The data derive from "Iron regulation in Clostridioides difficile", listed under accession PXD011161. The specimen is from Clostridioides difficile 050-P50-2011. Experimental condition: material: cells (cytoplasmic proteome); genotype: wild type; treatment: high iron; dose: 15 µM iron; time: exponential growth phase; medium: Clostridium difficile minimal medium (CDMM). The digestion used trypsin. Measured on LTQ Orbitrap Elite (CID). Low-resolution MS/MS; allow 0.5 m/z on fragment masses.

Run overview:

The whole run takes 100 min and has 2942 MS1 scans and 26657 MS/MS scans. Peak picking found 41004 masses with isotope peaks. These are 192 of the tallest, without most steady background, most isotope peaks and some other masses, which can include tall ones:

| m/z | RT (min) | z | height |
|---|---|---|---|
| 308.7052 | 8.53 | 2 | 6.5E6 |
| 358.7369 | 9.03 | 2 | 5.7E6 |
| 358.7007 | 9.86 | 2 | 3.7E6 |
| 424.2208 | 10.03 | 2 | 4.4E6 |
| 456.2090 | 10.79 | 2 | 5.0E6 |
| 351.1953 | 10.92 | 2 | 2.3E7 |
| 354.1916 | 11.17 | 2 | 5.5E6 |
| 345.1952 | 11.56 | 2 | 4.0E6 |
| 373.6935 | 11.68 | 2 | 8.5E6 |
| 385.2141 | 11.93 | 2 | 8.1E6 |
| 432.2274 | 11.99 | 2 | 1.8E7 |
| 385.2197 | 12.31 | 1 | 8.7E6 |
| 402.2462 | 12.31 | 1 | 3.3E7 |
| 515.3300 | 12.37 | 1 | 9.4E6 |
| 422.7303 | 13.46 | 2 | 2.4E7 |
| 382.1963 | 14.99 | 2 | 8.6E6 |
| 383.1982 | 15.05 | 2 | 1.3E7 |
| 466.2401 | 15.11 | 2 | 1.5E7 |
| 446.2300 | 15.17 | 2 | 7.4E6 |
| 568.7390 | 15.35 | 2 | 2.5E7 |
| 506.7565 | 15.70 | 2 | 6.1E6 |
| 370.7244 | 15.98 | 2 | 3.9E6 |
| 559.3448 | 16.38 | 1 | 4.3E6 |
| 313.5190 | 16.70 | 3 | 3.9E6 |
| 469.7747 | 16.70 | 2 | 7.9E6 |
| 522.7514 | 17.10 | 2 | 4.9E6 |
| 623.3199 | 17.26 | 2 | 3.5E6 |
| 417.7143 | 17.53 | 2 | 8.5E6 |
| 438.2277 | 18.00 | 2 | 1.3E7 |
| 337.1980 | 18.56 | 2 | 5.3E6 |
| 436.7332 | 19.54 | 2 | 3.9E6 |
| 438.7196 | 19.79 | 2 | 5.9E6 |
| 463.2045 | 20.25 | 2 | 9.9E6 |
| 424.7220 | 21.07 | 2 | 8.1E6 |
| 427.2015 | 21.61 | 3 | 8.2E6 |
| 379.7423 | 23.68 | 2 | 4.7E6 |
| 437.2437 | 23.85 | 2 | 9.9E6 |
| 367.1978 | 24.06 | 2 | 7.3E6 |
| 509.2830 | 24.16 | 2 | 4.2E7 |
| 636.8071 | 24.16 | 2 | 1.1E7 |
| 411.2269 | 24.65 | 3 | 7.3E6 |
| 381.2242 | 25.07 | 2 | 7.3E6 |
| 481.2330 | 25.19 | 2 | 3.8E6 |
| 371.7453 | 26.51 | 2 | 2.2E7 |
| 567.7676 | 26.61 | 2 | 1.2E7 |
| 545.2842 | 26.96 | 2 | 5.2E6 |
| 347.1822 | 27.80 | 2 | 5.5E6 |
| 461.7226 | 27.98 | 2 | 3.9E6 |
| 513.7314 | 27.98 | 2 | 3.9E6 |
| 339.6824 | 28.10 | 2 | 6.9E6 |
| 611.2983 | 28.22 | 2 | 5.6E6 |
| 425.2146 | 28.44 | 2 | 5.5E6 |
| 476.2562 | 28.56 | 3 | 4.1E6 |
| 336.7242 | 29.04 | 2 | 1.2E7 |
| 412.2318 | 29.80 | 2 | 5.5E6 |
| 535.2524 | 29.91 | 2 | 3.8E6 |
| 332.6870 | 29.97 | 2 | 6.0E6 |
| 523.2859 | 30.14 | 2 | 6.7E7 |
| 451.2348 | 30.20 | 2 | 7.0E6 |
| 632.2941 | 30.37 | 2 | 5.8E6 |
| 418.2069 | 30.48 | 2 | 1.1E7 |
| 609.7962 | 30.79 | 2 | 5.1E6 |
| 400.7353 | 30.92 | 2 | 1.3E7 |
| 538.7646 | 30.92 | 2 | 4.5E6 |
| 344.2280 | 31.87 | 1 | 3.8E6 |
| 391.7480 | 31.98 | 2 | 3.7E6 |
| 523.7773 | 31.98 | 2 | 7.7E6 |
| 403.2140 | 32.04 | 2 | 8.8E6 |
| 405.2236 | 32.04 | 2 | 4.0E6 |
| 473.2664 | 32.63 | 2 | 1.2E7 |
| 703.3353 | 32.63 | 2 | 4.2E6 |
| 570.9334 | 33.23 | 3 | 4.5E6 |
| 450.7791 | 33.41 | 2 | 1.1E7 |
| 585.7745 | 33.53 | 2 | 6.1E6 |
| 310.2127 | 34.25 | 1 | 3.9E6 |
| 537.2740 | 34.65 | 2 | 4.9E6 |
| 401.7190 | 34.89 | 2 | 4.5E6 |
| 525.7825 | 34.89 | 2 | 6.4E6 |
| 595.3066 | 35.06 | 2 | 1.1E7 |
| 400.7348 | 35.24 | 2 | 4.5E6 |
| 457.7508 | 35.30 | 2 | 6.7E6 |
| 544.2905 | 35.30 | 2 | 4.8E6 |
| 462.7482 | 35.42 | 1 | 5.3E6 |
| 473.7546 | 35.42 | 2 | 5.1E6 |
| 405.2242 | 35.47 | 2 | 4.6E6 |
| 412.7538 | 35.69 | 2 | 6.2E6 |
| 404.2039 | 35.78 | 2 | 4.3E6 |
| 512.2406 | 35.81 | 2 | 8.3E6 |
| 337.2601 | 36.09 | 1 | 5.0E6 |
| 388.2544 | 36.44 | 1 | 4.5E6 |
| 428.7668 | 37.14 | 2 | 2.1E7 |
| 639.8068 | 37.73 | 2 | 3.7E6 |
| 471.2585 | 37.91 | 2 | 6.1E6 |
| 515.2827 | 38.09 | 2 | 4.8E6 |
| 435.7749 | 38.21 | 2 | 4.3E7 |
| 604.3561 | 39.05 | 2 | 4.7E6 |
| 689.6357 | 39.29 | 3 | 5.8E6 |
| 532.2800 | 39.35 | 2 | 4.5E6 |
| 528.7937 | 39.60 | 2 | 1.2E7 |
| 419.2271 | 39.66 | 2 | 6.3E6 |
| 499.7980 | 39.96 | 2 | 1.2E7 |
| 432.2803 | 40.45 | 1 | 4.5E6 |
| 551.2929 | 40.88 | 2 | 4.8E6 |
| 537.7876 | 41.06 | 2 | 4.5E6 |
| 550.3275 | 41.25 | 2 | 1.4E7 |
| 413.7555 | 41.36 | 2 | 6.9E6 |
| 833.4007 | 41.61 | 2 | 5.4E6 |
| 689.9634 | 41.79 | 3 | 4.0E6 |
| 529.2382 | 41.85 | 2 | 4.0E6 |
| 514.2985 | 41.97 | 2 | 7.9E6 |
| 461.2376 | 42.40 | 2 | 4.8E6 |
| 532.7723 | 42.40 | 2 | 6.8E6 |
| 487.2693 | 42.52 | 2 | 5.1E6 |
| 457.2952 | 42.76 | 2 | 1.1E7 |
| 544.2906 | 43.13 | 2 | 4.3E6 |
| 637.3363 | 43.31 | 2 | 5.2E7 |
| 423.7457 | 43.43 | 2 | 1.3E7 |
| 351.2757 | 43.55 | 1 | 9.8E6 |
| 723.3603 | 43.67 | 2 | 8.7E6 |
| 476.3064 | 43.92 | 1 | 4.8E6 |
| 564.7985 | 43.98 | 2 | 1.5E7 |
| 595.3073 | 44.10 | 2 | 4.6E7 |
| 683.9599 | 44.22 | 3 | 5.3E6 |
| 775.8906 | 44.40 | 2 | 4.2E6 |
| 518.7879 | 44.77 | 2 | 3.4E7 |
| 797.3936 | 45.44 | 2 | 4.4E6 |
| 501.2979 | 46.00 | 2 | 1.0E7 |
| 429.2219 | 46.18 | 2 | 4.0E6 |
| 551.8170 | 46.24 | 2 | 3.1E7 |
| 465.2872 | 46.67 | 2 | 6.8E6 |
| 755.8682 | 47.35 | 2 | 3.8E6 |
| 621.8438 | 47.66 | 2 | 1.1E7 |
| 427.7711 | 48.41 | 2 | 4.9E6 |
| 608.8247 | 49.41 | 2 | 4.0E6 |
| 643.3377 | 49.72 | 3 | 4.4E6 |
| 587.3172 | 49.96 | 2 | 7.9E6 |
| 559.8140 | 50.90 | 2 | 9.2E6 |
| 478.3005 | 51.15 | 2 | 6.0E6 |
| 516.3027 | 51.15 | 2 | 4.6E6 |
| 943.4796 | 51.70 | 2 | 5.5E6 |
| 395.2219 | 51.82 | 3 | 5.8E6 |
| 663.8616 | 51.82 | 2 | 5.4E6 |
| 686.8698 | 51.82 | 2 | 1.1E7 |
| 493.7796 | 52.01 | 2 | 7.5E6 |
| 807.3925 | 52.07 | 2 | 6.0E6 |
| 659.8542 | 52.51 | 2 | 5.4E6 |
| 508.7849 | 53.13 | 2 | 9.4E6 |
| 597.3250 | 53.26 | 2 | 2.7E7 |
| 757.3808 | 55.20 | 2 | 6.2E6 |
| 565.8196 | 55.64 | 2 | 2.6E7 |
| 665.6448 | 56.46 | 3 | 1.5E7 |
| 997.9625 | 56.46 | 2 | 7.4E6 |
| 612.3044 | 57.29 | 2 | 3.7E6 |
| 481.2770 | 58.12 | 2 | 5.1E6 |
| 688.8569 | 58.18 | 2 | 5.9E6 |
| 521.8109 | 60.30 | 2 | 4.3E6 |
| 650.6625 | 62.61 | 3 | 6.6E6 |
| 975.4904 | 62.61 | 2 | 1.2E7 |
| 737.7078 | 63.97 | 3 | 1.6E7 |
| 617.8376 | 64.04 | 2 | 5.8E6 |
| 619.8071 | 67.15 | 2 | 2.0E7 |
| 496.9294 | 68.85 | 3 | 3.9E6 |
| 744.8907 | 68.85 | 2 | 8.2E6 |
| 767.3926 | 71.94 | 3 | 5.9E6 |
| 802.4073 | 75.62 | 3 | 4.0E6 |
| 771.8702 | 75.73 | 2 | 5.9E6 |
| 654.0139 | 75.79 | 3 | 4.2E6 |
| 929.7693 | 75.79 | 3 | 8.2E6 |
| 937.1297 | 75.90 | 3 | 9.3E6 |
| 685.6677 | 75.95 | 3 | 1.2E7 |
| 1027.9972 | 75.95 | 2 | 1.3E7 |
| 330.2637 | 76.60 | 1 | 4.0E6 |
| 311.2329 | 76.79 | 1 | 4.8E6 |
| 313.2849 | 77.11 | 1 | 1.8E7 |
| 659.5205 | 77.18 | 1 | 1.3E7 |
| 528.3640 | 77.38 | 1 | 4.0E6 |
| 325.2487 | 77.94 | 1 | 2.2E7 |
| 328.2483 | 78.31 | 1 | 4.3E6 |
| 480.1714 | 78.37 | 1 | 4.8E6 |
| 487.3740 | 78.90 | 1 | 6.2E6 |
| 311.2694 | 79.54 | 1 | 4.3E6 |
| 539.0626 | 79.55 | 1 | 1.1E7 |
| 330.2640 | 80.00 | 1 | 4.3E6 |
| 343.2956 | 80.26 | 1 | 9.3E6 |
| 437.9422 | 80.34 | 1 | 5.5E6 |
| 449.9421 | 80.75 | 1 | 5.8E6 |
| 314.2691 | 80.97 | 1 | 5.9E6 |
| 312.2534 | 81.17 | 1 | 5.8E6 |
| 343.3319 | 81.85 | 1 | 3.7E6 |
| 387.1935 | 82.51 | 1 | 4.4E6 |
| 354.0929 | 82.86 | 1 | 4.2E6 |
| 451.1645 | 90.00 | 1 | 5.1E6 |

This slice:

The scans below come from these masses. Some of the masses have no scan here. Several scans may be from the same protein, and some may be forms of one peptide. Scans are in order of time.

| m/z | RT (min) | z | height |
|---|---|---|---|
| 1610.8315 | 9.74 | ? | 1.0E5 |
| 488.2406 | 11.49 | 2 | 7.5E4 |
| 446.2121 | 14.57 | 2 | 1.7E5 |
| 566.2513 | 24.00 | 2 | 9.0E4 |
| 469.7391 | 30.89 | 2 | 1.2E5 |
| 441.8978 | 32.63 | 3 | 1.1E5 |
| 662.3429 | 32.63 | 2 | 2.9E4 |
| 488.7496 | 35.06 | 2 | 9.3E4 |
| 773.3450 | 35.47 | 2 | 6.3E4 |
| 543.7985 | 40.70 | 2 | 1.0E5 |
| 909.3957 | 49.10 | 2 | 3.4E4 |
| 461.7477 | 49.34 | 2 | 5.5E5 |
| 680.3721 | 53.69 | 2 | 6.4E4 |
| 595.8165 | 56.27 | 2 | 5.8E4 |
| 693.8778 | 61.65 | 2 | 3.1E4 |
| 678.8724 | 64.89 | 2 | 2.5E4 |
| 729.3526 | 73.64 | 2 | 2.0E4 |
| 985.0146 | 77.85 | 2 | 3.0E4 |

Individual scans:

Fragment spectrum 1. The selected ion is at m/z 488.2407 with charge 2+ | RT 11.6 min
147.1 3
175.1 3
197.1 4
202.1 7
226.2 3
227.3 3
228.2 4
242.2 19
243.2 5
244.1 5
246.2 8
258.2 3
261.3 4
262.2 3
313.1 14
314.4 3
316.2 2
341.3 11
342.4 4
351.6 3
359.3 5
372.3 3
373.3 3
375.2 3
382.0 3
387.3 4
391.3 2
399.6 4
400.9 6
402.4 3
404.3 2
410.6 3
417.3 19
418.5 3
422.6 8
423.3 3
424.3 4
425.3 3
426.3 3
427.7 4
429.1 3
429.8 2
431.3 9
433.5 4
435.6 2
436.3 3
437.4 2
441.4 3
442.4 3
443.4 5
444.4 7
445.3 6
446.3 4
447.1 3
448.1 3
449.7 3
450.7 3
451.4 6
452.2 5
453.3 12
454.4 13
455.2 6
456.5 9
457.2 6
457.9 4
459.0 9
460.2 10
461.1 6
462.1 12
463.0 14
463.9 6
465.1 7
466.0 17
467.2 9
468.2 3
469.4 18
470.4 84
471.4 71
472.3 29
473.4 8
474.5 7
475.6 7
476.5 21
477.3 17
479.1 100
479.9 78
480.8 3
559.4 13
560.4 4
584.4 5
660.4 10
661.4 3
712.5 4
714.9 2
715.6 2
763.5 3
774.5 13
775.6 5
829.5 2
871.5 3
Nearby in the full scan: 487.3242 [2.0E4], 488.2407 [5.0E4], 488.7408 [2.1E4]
Peak assignments: 147.1 y1; 375.2 y3; 472.3 y4; 559.4 y5; 660.4 y6; 774.5 y7; 431.3 y8++; 202.1 b2; 316.2 b3; 417.3 b4; 829.5 b8; 258.2 y2-H2O; 454.4 y4-H2O; 479.1 precursor-H2O++; 418.5 b4 isotope; 455.2 y4-H2O isotope; 473.4 y4 isotope; 560.4 y5 isotope; 661.4 y6 isotope; 775.6 y7 isotope
Sequence: NSNTSPVEK
Confidence in the match: 0.98
Protein: Toxin A (tcdA, P16154)

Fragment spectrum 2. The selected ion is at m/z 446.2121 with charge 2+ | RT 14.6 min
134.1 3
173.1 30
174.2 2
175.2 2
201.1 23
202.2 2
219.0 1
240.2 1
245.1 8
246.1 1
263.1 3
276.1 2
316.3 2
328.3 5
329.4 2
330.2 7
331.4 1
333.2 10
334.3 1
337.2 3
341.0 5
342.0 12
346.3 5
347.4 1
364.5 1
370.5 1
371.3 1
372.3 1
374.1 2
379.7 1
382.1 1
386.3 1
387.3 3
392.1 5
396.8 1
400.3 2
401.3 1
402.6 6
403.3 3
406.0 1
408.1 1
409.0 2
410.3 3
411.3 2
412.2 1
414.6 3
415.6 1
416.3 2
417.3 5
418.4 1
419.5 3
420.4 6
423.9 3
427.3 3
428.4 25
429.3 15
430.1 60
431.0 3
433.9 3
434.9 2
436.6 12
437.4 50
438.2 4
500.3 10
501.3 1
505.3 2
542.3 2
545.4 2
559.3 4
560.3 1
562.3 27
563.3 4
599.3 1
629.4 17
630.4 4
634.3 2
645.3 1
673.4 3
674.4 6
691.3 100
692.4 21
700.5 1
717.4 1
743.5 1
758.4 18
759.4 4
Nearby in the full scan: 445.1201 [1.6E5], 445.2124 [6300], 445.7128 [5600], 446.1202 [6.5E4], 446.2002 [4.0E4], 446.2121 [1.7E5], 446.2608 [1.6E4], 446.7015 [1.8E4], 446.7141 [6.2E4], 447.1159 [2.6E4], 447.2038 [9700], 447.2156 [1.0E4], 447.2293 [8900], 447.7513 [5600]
Peak assignments: 175.2 y1; 276.1 y2; 333.2 y3; 562.3 y5; 691.3 y6; 201.1 b2; 330.2 b3; 559.3 b5; 316.3 y3-NH3; 673.4 y6-H2O; 674.4 y6-NH3; 173.1 a2; 437.4 precursor-H2O++; 560.3 b5 isotope; 563.3 y5 isotope; 692.4 y6 isotope
Sequence: SLENDGTR
Confidence in the match: 0.99
Protein: Toxin A (tcdA, P16154)

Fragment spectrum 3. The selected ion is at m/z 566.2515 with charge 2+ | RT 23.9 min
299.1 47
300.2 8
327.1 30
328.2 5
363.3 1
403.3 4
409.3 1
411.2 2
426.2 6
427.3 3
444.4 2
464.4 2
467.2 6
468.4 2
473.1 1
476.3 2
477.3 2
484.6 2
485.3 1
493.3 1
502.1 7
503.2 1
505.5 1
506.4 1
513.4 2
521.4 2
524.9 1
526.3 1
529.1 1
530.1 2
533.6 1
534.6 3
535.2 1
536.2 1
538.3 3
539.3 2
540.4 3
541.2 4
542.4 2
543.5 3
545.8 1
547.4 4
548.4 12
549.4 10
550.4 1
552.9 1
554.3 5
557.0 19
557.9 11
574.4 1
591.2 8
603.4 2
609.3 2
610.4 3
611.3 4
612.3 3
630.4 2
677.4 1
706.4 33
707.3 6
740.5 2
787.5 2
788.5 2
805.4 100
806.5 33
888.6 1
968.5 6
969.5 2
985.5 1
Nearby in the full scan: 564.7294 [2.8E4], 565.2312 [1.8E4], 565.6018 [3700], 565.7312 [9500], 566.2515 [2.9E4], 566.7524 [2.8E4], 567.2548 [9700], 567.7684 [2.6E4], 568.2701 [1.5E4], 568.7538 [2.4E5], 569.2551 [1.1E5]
Peak assignments: 477.3 y4; 591.2 y5; 706.4 y6; 805.4 y7; 403.3 y7++; 327.1 b2; 426.2 b3; 541.2 b4; 299.1 a2; 557.0 precursor-H2O++; 542.4 b4 isotope; 707.3 y6 isotope; 806.5 y7 isotope
Sequence: YYVDNNTDK
Confidence in the match: 0.99
Protein: Toxin A (tcdA, P16154)

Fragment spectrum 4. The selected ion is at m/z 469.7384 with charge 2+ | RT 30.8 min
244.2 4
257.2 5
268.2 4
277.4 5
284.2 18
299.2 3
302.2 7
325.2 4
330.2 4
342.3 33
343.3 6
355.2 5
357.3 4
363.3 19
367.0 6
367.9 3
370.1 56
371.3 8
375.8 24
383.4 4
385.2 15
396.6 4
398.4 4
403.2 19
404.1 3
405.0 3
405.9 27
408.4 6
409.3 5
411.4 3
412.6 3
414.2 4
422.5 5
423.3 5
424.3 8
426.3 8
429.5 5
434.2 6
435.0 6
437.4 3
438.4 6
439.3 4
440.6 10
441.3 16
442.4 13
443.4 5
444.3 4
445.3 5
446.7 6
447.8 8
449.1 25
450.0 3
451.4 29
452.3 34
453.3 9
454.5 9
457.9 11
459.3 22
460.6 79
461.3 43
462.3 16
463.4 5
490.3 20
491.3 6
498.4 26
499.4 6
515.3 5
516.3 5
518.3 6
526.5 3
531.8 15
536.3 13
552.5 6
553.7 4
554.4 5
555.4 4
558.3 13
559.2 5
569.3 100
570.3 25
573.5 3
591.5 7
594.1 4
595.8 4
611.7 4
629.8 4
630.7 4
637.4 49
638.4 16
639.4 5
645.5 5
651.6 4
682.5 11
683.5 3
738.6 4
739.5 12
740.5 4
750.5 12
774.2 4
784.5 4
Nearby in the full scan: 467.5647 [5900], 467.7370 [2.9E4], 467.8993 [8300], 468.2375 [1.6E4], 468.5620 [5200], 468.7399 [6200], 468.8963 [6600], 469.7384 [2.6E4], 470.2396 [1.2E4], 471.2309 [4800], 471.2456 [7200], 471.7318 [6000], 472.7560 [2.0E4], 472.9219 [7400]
Peak assignments: 403.2 y4; 490.3 y5; 637.4 y6; 750.5 y7; 375.8 y7++; 302.2 b3; 536.3 b5; 284.2 b3-H2O; 460.6 precursor-H2O++; 404.1 y4 isotope; 491.3 y5 isotope; 638.4 y6 isotope
Sequence: STIFSGNGR
Confidence in the match: 0.65
Protein: Toxin A (tcdA, P16154), if the peptide is right

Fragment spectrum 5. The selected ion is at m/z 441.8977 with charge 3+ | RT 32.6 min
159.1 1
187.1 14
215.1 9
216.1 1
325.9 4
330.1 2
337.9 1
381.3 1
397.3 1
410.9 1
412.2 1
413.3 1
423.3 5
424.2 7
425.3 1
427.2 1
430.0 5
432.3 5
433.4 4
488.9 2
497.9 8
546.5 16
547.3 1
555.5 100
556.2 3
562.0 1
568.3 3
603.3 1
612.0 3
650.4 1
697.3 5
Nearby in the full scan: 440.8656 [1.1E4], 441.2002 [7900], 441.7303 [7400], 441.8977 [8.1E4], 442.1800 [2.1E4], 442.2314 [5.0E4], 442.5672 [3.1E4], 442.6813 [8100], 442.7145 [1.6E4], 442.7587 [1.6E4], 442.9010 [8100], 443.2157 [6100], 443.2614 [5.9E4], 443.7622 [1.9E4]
Peak assignments: 424.2 y3; 555.5 y9++; 612.0 y10++; 215.1 b2; 546.5 y9-H2O++; 187.1 a2; 425.3 y3 isotope
Sequence: TILTNLDEYNK
Confidence in the match: 0.85
Protein: Toxin A (tcdA, P16154)

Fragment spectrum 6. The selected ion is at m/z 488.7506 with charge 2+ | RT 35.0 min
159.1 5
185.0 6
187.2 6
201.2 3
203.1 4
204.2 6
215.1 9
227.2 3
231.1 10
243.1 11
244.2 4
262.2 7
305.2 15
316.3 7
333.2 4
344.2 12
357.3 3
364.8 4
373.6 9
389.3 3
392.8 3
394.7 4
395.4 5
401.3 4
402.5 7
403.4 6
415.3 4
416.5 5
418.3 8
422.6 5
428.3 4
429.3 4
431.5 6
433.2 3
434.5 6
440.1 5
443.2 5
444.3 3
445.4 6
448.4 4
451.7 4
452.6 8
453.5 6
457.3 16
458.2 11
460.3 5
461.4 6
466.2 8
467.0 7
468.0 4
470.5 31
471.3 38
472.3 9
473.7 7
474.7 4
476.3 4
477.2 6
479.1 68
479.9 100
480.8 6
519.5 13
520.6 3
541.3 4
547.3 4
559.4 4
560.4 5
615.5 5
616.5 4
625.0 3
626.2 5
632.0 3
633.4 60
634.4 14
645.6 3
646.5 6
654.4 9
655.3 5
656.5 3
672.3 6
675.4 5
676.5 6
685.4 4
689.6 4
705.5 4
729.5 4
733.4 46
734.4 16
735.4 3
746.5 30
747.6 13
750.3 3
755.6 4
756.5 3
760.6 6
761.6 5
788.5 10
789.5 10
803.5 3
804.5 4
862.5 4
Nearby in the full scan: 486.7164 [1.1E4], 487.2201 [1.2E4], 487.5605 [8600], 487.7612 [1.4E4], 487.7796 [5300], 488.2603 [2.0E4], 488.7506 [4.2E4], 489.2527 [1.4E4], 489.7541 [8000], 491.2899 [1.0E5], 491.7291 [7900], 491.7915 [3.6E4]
Peak assignments: 204.2 y2; 305.2 y3; 418.3 y4; 519.5 y5; 633.4 y6; 746.5 y7; 231.1 b2; 344.2 b3; 559.4 b5; 672.3 b6; 187.2 y2-NH3; 401.3 y4-NH3; 541.3 b5-H2O; 654.4 b6-H2O; 203.1 a2; 316.3 a3; 479.9 precursor-H2O++; 520.6 y5 isotope; 634.4 y6 isotope; 747.6 y7 isotope
Sequence: DDINTITGK
Confidence in the match: 0.99
Protein: Toxin A (tcdA, P16154)

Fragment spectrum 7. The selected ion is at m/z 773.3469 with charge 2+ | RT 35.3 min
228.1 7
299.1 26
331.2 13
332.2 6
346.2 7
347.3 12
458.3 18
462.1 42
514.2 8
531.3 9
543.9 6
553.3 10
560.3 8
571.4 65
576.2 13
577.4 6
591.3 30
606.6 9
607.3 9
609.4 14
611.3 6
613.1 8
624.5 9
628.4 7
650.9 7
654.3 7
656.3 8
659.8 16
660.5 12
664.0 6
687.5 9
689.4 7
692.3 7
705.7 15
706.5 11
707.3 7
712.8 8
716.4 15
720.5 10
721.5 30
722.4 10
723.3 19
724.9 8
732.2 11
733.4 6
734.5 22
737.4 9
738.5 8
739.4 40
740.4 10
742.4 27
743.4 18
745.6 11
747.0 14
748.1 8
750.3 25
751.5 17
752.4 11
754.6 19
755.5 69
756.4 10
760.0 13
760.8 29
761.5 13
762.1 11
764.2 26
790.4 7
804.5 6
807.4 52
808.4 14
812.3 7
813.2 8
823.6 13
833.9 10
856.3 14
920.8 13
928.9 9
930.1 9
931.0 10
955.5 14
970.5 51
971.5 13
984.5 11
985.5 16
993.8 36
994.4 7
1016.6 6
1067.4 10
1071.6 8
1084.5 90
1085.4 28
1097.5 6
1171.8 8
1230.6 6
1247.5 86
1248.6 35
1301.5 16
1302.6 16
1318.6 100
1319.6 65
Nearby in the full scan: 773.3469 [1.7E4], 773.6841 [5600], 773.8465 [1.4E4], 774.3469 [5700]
Peak assignments: 591.3 y5; 807.4 y7; 970.5 y8; 1084.5 y9; 1247.5 y10; 624.5 y10++; 1318.6 y11; 716.4 y12++; 228.1 b2; 299.1 b3; 576.2 b5; 739.4 b6; 955.5 b8; 689.4 y6-NH3; 790.4 y7-NH3; 1230.6 y10-NH3; 650.9 y11-H2O++; 721.5 b6-H2O; 1067.4 y9-NH3 or b9-NH3; 577.4 b5 isotope; 740.4 b6 isotope; 808.4 y7 isotope; 971.5 y8 isotope; 1085.4 y9 isotope; 1248.6 y10 isotope; 1319.6 y11 isotope
Sequence: NIAYNYTDESNNK
Confidence in the match: 0.99
Protein: Toxin A (tcdA, P16154)

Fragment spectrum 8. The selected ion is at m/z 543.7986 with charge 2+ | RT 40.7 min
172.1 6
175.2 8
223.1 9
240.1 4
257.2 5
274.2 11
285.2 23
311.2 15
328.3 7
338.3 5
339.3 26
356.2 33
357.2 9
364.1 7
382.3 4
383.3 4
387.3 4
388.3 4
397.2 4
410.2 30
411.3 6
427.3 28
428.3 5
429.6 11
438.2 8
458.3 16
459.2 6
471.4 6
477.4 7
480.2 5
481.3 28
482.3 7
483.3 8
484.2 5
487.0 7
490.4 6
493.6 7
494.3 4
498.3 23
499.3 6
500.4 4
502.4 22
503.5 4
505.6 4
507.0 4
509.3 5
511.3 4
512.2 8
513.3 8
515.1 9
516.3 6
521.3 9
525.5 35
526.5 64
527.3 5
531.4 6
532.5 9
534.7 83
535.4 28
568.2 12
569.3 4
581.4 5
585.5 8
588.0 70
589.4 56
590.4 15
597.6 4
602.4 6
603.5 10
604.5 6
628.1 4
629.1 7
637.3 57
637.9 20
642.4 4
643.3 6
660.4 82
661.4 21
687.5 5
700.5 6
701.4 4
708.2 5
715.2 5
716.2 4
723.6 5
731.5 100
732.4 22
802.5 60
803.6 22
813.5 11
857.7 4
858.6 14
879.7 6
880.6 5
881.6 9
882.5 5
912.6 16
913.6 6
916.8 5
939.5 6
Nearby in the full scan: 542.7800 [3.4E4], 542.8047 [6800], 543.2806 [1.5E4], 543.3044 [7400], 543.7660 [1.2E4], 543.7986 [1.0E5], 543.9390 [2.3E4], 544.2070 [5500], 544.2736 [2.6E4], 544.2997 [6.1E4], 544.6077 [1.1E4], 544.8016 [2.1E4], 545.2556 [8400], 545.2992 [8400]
Peak assignments: 175.2 y1; 274.2 y2; 387.3 y3; 502.4 y4; 589.4 y5; 660.4 y6; 731.5 y7; 802.5 y8; 458.3 y9++; 172.1 b2; 285.2 b3; 356.2 b4; 427.3 b5; 498.3 b6; 585.5 b7; 813.5 b9; 912.6 b10; 642.4 y6-H2O; 338.3 b4-H2O; 339.3 b4-NH3; 410.2 b5-NH3; 480.2 b6-H2O; 481.3 b6-NH3; 568.2 b7-NH3; 328.3 a4; 534.7 precursor-H2O++; 357.2 b4 isotope; 411.3 b5-NH3 isotope; 428.3 b5 isotope; 482.3 b6-NH3 isotope; 499.3 b6 isotope; 503.5 y4 isotope; 569.3 b7-NH3 isotope; 590.4 y5 isotope; 661.4 y6 isotope; 732.4 y7 isotope; 803.6 y8 isotope; 913.6 b10 isotope
Sequence: GNLAAASDIVR
Confidence in the match: 0.99
Protein: Toxin A (tcdA, P16154)

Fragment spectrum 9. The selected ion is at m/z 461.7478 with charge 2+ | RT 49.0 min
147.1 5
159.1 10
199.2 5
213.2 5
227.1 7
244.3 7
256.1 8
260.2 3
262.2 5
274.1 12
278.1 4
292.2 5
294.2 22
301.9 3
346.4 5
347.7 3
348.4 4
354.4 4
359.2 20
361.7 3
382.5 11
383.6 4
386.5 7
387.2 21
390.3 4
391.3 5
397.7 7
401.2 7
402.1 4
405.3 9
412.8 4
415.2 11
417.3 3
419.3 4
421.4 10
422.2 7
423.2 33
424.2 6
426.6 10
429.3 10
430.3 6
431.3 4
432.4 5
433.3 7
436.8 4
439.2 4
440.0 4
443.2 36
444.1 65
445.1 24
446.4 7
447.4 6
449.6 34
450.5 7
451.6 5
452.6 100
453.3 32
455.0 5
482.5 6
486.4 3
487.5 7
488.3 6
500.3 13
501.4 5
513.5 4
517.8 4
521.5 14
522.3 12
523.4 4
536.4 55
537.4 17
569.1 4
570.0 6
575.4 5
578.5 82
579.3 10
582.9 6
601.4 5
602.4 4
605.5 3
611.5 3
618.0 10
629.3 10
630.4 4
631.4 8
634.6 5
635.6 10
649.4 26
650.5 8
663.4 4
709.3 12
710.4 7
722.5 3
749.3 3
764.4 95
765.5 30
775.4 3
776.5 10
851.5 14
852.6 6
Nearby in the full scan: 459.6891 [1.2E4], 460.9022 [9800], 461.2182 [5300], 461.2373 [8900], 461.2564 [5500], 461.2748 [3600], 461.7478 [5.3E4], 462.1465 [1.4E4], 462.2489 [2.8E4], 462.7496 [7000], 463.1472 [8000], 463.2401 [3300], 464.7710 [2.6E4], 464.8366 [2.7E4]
Peak assignments: 147.1 y1; 294.2 y2; 423.2 y3; 536.4 y4; 649.4 y5; 764.4 y6; 851.5 y7; 159.1 b2; 274.1 b3; 387.2 b4; 500.3 b5; 629.3 b6; 776.5 b7; 405.3 y3-H2O; 631.4 y5-H2O; 256.1 b3-H2O; 359.2 a4; 452.6 precursor-H2O++; 424.2 y3 isotope; 501.4 b5 isotope; 537.4 y4 isotope; 630.4 b6 isotope; 650.5 y5 isotope; 765.5 y6 isotope; 852.6 y7 isotope
Sequence: ASDLIEFK
Confidence in the match: 0.99
Protein: Toxin A (tcdA, P16154)

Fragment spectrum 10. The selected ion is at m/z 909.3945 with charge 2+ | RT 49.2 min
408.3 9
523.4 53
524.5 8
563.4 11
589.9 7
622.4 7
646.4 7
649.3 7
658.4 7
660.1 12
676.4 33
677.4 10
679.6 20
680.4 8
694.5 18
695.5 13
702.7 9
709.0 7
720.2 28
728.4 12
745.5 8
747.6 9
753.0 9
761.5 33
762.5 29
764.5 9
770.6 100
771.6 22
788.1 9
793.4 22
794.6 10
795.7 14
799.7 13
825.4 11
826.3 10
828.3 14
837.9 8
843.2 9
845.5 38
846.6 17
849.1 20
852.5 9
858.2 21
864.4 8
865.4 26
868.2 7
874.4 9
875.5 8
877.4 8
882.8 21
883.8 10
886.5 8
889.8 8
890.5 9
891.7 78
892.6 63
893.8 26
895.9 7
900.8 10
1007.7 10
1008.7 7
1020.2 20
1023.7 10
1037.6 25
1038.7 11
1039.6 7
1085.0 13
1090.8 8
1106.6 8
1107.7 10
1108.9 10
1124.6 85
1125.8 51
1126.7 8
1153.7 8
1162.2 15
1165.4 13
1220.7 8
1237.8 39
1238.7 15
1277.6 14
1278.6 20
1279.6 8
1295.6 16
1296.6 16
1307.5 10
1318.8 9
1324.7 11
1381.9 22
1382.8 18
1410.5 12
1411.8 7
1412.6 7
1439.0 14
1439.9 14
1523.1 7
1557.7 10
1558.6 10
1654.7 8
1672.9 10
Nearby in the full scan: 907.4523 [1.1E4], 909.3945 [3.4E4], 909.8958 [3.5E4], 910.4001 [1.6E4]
Peak assignments: 408.3 y3; 523.4 y4; 622.4 y5; 679.6 y6; 793.4 y7; 1037.6 y9; 1124.6 y10; 1237.8 y11; 1324.7 y12; 1381.9 y13; 1439.0 y14; 720.2 y14++; 770.6 y15++; 694.5 b7; 1295.6 b13; 1410.5 b14; 1557.7 b15; 890.5 y8-H2O; 1106.6 y10-H2O; 1220.7 y11-NH3; 761.5 y15-H2O++; 563.4 b6-H2O; 676.4 b7-H2O; 1277.6 b13-H2O; 1278.6 b13-NH3; 1654.7 b16-NH3; 900.8 precursor-H2O++; 524.5 y4 isotope; 677.4 b7-H2O isotope; 680.4 y6 isotope; 1038.7 y9 isotope; 1125.8 y10 isotope; 1238.7 y11 isotope; 1279.6 b13-NH3 isotope; 1296.6 b13 isotope; 1382.8 y13 isotope; 1439.9 y14 isotope; 1558.6 b15 isotope
Sequence: DYTGGSLSEDNGVDFNK
Confidence in the match: 0.99
Protein: Toxin A (tcdA, P16154)

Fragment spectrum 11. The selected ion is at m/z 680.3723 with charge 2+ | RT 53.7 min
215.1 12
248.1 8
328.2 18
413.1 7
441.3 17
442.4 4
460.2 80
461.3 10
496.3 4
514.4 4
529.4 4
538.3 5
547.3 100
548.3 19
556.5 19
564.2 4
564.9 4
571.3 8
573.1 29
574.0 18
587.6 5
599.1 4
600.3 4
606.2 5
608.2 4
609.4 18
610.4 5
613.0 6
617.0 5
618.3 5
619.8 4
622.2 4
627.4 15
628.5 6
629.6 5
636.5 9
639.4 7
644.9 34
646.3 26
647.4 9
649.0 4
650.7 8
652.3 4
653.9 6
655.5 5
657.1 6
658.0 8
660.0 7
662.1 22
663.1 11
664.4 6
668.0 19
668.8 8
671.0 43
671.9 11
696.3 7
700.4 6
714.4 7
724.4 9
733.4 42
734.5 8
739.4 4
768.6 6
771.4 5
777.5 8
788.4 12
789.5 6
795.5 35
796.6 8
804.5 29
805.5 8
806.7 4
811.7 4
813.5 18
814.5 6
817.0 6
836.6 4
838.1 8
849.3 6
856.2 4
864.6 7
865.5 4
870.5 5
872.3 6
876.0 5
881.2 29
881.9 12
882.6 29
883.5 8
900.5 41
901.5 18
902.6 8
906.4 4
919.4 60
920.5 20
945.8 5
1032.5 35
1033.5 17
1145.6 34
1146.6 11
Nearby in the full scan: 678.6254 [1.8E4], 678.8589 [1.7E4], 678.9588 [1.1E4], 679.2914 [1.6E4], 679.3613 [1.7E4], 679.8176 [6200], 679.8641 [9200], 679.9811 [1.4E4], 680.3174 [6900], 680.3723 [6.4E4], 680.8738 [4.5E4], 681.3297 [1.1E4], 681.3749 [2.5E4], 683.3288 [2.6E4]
Peak assignments: 248.1 y2; 460.2 y4; 547.3 y5; 646.3 y6; 733.4 y7; 804.5 y8; 919.4 y9; 1032.5 y10; 1145.6 y11; 215.1 b2; 328.2 b3; 441.3 b4; 556.5 b5; 627.4 b6; 714.4 b7; 813.5 b8; 900.5 b9; 529.4 y5-H2O; 538.3 b5-H2O; 609.4 b6-H2O; 696.3 b7-H2O; 795.5 b8-H2O; 882.6 b9-H2O; 671.0 precursor-H2O++; 442.4 b4 isotope; 461.3 y4 isotope; 548.3 y5 isotope; 610.4 b6-H2O isotope; 628.5 b6 isotope; 647.4 y6 isotope; 734.5 y7 isotope; 796.6 b8-H2O isotope; 805.5 y8 isotope; 814.5 b8 isotope; 883.5 b9-H2O isotope; 901.5 b9 isotope; 920.5 y9 isotope; 1033.5 y10 isotope; 1146.6 y11 isotope
Sequence: TLLLDASVSPDTK
Confidence in the match: 0.99
Protein: Toxin A (tcdA, P16154)

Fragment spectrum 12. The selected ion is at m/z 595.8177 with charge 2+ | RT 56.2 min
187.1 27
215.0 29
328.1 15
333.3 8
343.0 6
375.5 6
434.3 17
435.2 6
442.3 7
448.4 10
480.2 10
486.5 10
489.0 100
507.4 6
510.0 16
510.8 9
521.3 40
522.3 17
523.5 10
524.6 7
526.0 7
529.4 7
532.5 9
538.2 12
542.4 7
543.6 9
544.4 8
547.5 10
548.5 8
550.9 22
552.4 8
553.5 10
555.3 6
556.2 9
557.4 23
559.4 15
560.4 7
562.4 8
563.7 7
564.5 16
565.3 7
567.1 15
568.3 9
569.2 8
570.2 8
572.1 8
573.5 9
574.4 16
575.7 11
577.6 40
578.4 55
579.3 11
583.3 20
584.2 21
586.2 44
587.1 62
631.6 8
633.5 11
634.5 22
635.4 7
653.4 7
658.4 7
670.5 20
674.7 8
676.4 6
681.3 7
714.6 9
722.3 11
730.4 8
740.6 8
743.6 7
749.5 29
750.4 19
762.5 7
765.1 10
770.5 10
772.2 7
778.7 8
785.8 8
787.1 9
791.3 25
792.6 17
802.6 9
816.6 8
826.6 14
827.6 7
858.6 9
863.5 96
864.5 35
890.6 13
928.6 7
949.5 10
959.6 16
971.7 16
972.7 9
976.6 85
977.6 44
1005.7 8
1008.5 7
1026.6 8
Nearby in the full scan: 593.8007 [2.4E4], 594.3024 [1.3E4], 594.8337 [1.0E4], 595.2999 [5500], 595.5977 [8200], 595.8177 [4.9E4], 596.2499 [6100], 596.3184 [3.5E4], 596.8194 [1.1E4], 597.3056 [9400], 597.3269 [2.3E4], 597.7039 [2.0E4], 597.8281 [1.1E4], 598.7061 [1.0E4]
Peak assignments: 333.3 y3; 434.3 y4; 521.3 y5; 634.5 y6; 749.5 y7; 375.5 y7++; 863.5 y8; 976.6 y9; 489.0 y9++; 215.0 b2; 328.1 b3; 442.3 b4; 557.4 b5; 670.5 b6; 858.6 b8; 959.6 y9-NH3; 653.4 b6-NH3; 928.6 b9-NH3; 1026.6 b10-H2O; 187.1 a2; 587.1 precursor-H2O++; 435.2 y4 isotope; 522.3 y5 isotope; 635.4 y6 isotope; 750.4 y7 isotope; 864.5 y8 isotope; 977.6 y9 isotope
Sequence: DVLNDLSTSVK
Confidence in the match: 0.99
Protein: Toxin A (tcdA, P16154)

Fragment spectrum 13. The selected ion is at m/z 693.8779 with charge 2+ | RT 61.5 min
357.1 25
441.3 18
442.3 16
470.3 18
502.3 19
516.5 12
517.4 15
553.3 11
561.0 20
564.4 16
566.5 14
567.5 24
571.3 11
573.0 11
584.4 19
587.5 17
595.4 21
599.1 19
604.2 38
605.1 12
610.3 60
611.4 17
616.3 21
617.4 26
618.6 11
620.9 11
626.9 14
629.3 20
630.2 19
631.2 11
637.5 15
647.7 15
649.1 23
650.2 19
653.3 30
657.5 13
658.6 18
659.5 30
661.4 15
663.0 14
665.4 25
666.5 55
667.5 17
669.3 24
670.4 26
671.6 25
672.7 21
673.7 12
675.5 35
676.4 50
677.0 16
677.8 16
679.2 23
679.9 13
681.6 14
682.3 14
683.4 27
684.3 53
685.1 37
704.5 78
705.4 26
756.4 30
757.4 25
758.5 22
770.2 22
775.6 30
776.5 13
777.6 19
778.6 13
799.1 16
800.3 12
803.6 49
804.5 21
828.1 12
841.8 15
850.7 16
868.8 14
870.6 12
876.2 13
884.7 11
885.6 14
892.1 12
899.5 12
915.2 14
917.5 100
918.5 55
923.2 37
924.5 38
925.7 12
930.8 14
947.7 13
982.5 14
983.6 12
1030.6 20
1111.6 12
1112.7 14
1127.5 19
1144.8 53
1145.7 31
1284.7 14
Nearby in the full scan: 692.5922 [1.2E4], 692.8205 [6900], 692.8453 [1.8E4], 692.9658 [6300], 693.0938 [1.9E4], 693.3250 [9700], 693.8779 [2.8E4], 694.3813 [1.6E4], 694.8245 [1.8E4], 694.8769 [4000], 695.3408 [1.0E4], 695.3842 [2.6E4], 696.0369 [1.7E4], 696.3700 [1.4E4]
Peak assignments: 502.3 y4; 617.4 y5; 704.5 y6; 803.6 y7; 917.5 y8; 1030.6 y9; 1144.8 y10; 573.0 y10++; 357.1 b3; 470.3 b4; 584.4 b5; 683.4 b6; 885.6 b8; 1127.5 b10; 566.5 b5-H2O; 567.5 b5-NH3; 665.4 b6-H2O; 705.4 y6 isotope; 804.5 y7 isotope; 918.5 y8 isotope; 1145.7 y10 isotope
Sequence: LENLNVSDLEIK
Confidence in the match: 0.80
Runners-up: LENLNVSDIEIK (0.15)
The sequence fits with Ile and with Leu.
Protein: Toxin A (tcdA, P16154)

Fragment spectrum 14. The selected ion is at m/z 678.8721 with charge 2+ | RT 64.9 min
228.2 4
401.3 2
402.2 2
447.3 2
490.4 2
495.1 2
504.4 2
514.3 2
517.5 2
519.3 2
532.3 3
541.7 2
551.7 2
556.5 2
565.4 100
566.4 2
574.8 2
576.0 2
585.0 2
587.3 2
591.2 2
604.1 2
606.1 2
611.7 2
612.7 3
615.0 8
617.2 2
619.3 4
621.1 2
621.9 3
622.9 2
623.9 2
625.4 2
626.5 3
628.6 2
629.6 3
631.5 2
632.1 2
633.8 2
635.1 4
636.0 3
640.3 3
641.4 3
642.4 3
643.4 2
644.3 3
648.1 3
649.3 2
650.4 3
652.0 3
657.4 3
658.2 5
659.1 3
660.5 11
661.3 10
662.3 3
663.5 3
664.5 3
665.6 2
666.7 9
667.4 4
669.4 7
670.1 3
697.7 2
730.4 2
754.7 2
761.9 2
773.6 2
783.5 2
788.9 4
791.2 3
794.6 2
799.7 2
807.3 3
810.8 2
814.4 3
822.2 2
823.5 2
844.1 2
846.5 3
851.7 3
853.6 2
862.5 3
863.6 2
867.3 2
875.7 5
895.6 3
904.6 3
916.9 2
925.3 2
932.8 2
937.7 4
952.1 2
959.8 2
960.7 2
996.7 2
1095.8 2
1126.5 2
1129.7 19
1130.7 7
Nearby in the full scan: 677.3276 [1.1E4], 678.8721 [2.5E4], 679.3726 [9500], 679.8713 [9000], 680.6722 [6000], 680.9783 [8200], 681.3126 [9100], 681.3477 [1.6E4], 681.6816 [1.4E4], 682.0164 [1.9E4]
Peak assignments: 862.5 y8; 1129.7 y11; 565.4 y11++; 228.2 b2; 863.6 y8 isotope; 1130.7 y11 isotope
Sequence: NIPGLASISEDIK
Confidence in the match: 0.90
Protein: Toxin A (tcdA, P16154)

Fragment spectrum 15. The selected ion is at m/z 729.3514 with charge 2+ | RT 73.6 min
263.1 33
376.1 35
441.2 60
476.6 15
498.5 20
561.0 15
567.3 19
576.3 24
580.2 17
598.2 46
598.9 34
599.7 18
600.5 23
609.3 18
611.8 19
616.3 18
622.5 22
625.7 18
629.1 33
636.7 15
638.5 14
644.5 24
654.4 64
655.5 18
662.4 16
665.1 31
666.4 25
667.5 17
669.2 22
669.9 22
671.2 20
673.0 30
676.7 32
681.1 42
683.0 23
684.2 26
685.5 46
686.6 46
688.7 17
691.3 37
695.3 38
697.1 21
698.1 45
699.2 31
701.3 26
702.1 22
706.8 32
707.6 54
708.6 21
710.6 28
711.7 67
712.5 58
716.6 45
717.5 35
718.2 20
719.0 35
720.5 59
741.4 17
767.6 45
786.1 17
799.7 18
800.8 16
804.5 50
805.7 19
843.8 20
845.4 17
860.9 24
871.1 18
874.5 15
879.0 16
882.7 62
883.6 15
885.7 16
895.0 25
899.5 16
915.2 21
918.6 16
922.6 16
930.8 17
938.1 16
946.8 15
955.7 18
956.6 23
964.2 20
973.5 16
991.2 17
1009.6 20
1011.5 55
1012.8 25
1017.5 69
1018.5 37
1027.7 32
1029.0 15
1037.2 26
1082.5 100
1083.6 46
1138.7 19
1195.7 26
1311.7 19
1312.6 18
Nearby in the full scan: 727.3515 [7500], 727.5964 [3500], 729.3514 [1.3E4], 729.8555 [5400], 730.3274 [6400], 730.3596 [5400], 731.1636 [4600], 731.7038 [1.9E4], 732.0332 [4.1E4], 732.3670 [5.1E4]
Peak assignments: 441.2 y3; 654.4 y5; 1011.5 y8; 1082.5 y9; 1195.7 y10; 598.2 y10++; 263.1 b2; 376.1 b3; 576.3 b5; 691.3 b6; 804.5 b7; 918.6 b8; 1017.5 b9; 1311.7 b11; 720.5 precursor-H2O++; 655.5 y5 isotope; 1018.5 b9 isotope; 1083.6 y9 isotope; 1312.6 b11 isotope
Sequence: DFIAEDINVFM[+15.9949]K
Confidence in the match: 0.99
Protein: Toxin A (tcdA, P16154)

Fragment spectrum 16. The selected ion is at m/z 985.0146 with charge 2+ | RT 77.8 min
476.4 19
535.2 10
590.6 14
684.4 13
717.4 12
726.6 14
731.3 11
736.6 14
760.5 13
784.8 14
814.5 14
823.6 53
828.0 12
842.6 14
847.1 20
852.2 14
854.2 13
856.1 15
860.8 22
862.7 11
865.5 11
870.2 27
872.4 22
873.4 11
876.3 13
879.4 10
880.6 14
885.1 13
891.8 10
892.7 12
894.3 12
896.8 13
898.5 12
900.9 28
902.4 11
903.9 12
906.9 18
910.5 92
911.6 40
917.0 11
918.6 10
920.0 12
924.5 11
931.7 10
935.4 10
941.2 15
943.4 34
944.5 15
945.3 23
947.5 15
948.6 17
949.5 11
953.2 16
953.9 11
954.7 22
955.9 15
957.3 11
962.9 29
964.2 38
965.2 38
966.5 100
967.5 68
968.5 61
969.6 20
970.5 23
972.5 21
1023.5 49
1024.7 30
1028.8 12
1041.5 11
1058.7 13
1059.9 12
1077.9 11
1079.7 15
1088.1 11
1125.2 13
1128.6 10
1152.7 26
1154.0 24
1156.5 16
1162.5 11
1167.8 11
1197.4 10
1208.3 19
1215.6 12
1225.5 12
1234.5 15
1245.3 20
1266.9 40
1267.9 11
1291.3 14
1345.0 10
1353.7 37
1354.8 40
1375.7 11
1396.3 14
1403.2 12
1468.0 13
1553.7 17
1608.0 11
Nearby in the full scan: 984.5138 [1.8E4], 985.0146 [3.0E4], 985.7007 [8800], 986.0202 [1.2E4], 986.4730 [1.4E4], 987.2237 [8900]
Peak assignments: 476.4 y4; 736.6 y6; 823.6 y7; 910.5 y8; 1023.5 y9; 1152.7 y10; 1266.9 y11; 1353.7 y12; 1553.7 y14; 945.3 b9; 1058.7 b10; 684.4 b7-H2O; 1041.5 b10-NH3; 1128.6 b11-NH3; 1215.6 b12-NH3; 911.6 y8 isotope; 1267.9 y11 isotope
Sequence: LSVDSLSNEISSFLDTIK picked at isotope +1
Confidence in the match: 0.99
Protein: Toxin A (tcdA, P16154)

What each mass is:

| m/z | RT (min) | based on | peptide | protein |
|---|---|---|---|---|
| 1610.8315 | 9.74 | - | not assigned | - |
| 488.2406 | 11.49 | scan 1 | NSNTSPVEK | tcdA |
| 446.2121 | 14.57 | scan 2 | SLENDGTR | tcdA |
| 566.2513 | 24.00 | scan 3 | YYVDNNTDK | tcdA |
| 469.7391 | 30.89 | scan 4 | STIFSGNGR (uncertain) | tcdA, if the peptide is right |
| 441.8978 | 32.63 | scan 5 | TILTNLDEYNK | tcdA |
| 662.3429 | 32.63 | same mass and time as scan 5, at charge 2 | TILTNLDEYNK | tcdA |
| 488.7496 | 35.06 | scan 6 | DDINTITGK | tcdA |
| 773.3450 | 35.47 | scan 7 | NIAYNYTDESNNK | tcdA |
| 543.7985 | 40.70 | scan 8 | GNLAAASDIVR | tcdA |
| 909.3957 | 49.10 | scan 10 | DYTGGSLSEDNGVDFNK | tcdA |
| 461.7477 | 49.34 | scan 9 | ASDLIEFK | tcdA |
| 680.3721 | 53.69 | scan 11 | TLLLDASVSPDTK | tcdA |
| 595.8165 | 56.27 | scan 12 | DVLNDLSTSVK | tcdA |
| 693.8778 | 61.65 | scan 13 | LENLNVSDLEIK (I or L uncertain) | tcdA |
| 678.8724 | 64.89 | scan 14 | NIPGLASISEDIK | tcdA |
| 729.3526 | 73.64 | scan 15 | DFIAEDINVFM[+15.9949]K | tcdA |
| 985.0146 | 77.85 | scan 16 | LSVDSLSNEISSFLDTIK picked at isotope +1 | tcdA |

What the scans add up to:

- Scans 1, 2, 3, 5, 6, 7, 8, 9, 10, 11, 12, 13, 14, 15 and 16: 15 peptides of Toxin A (tcdA, P16154). These scans cover residues 25-35, 87-95, 262-272, 362-373, 494-501, 536-552, 668-685, 795-820, 978-988, 1244-1251, 1457-1469 and 1507-1536 of its 2710 residues. Scan 4 may belong here too.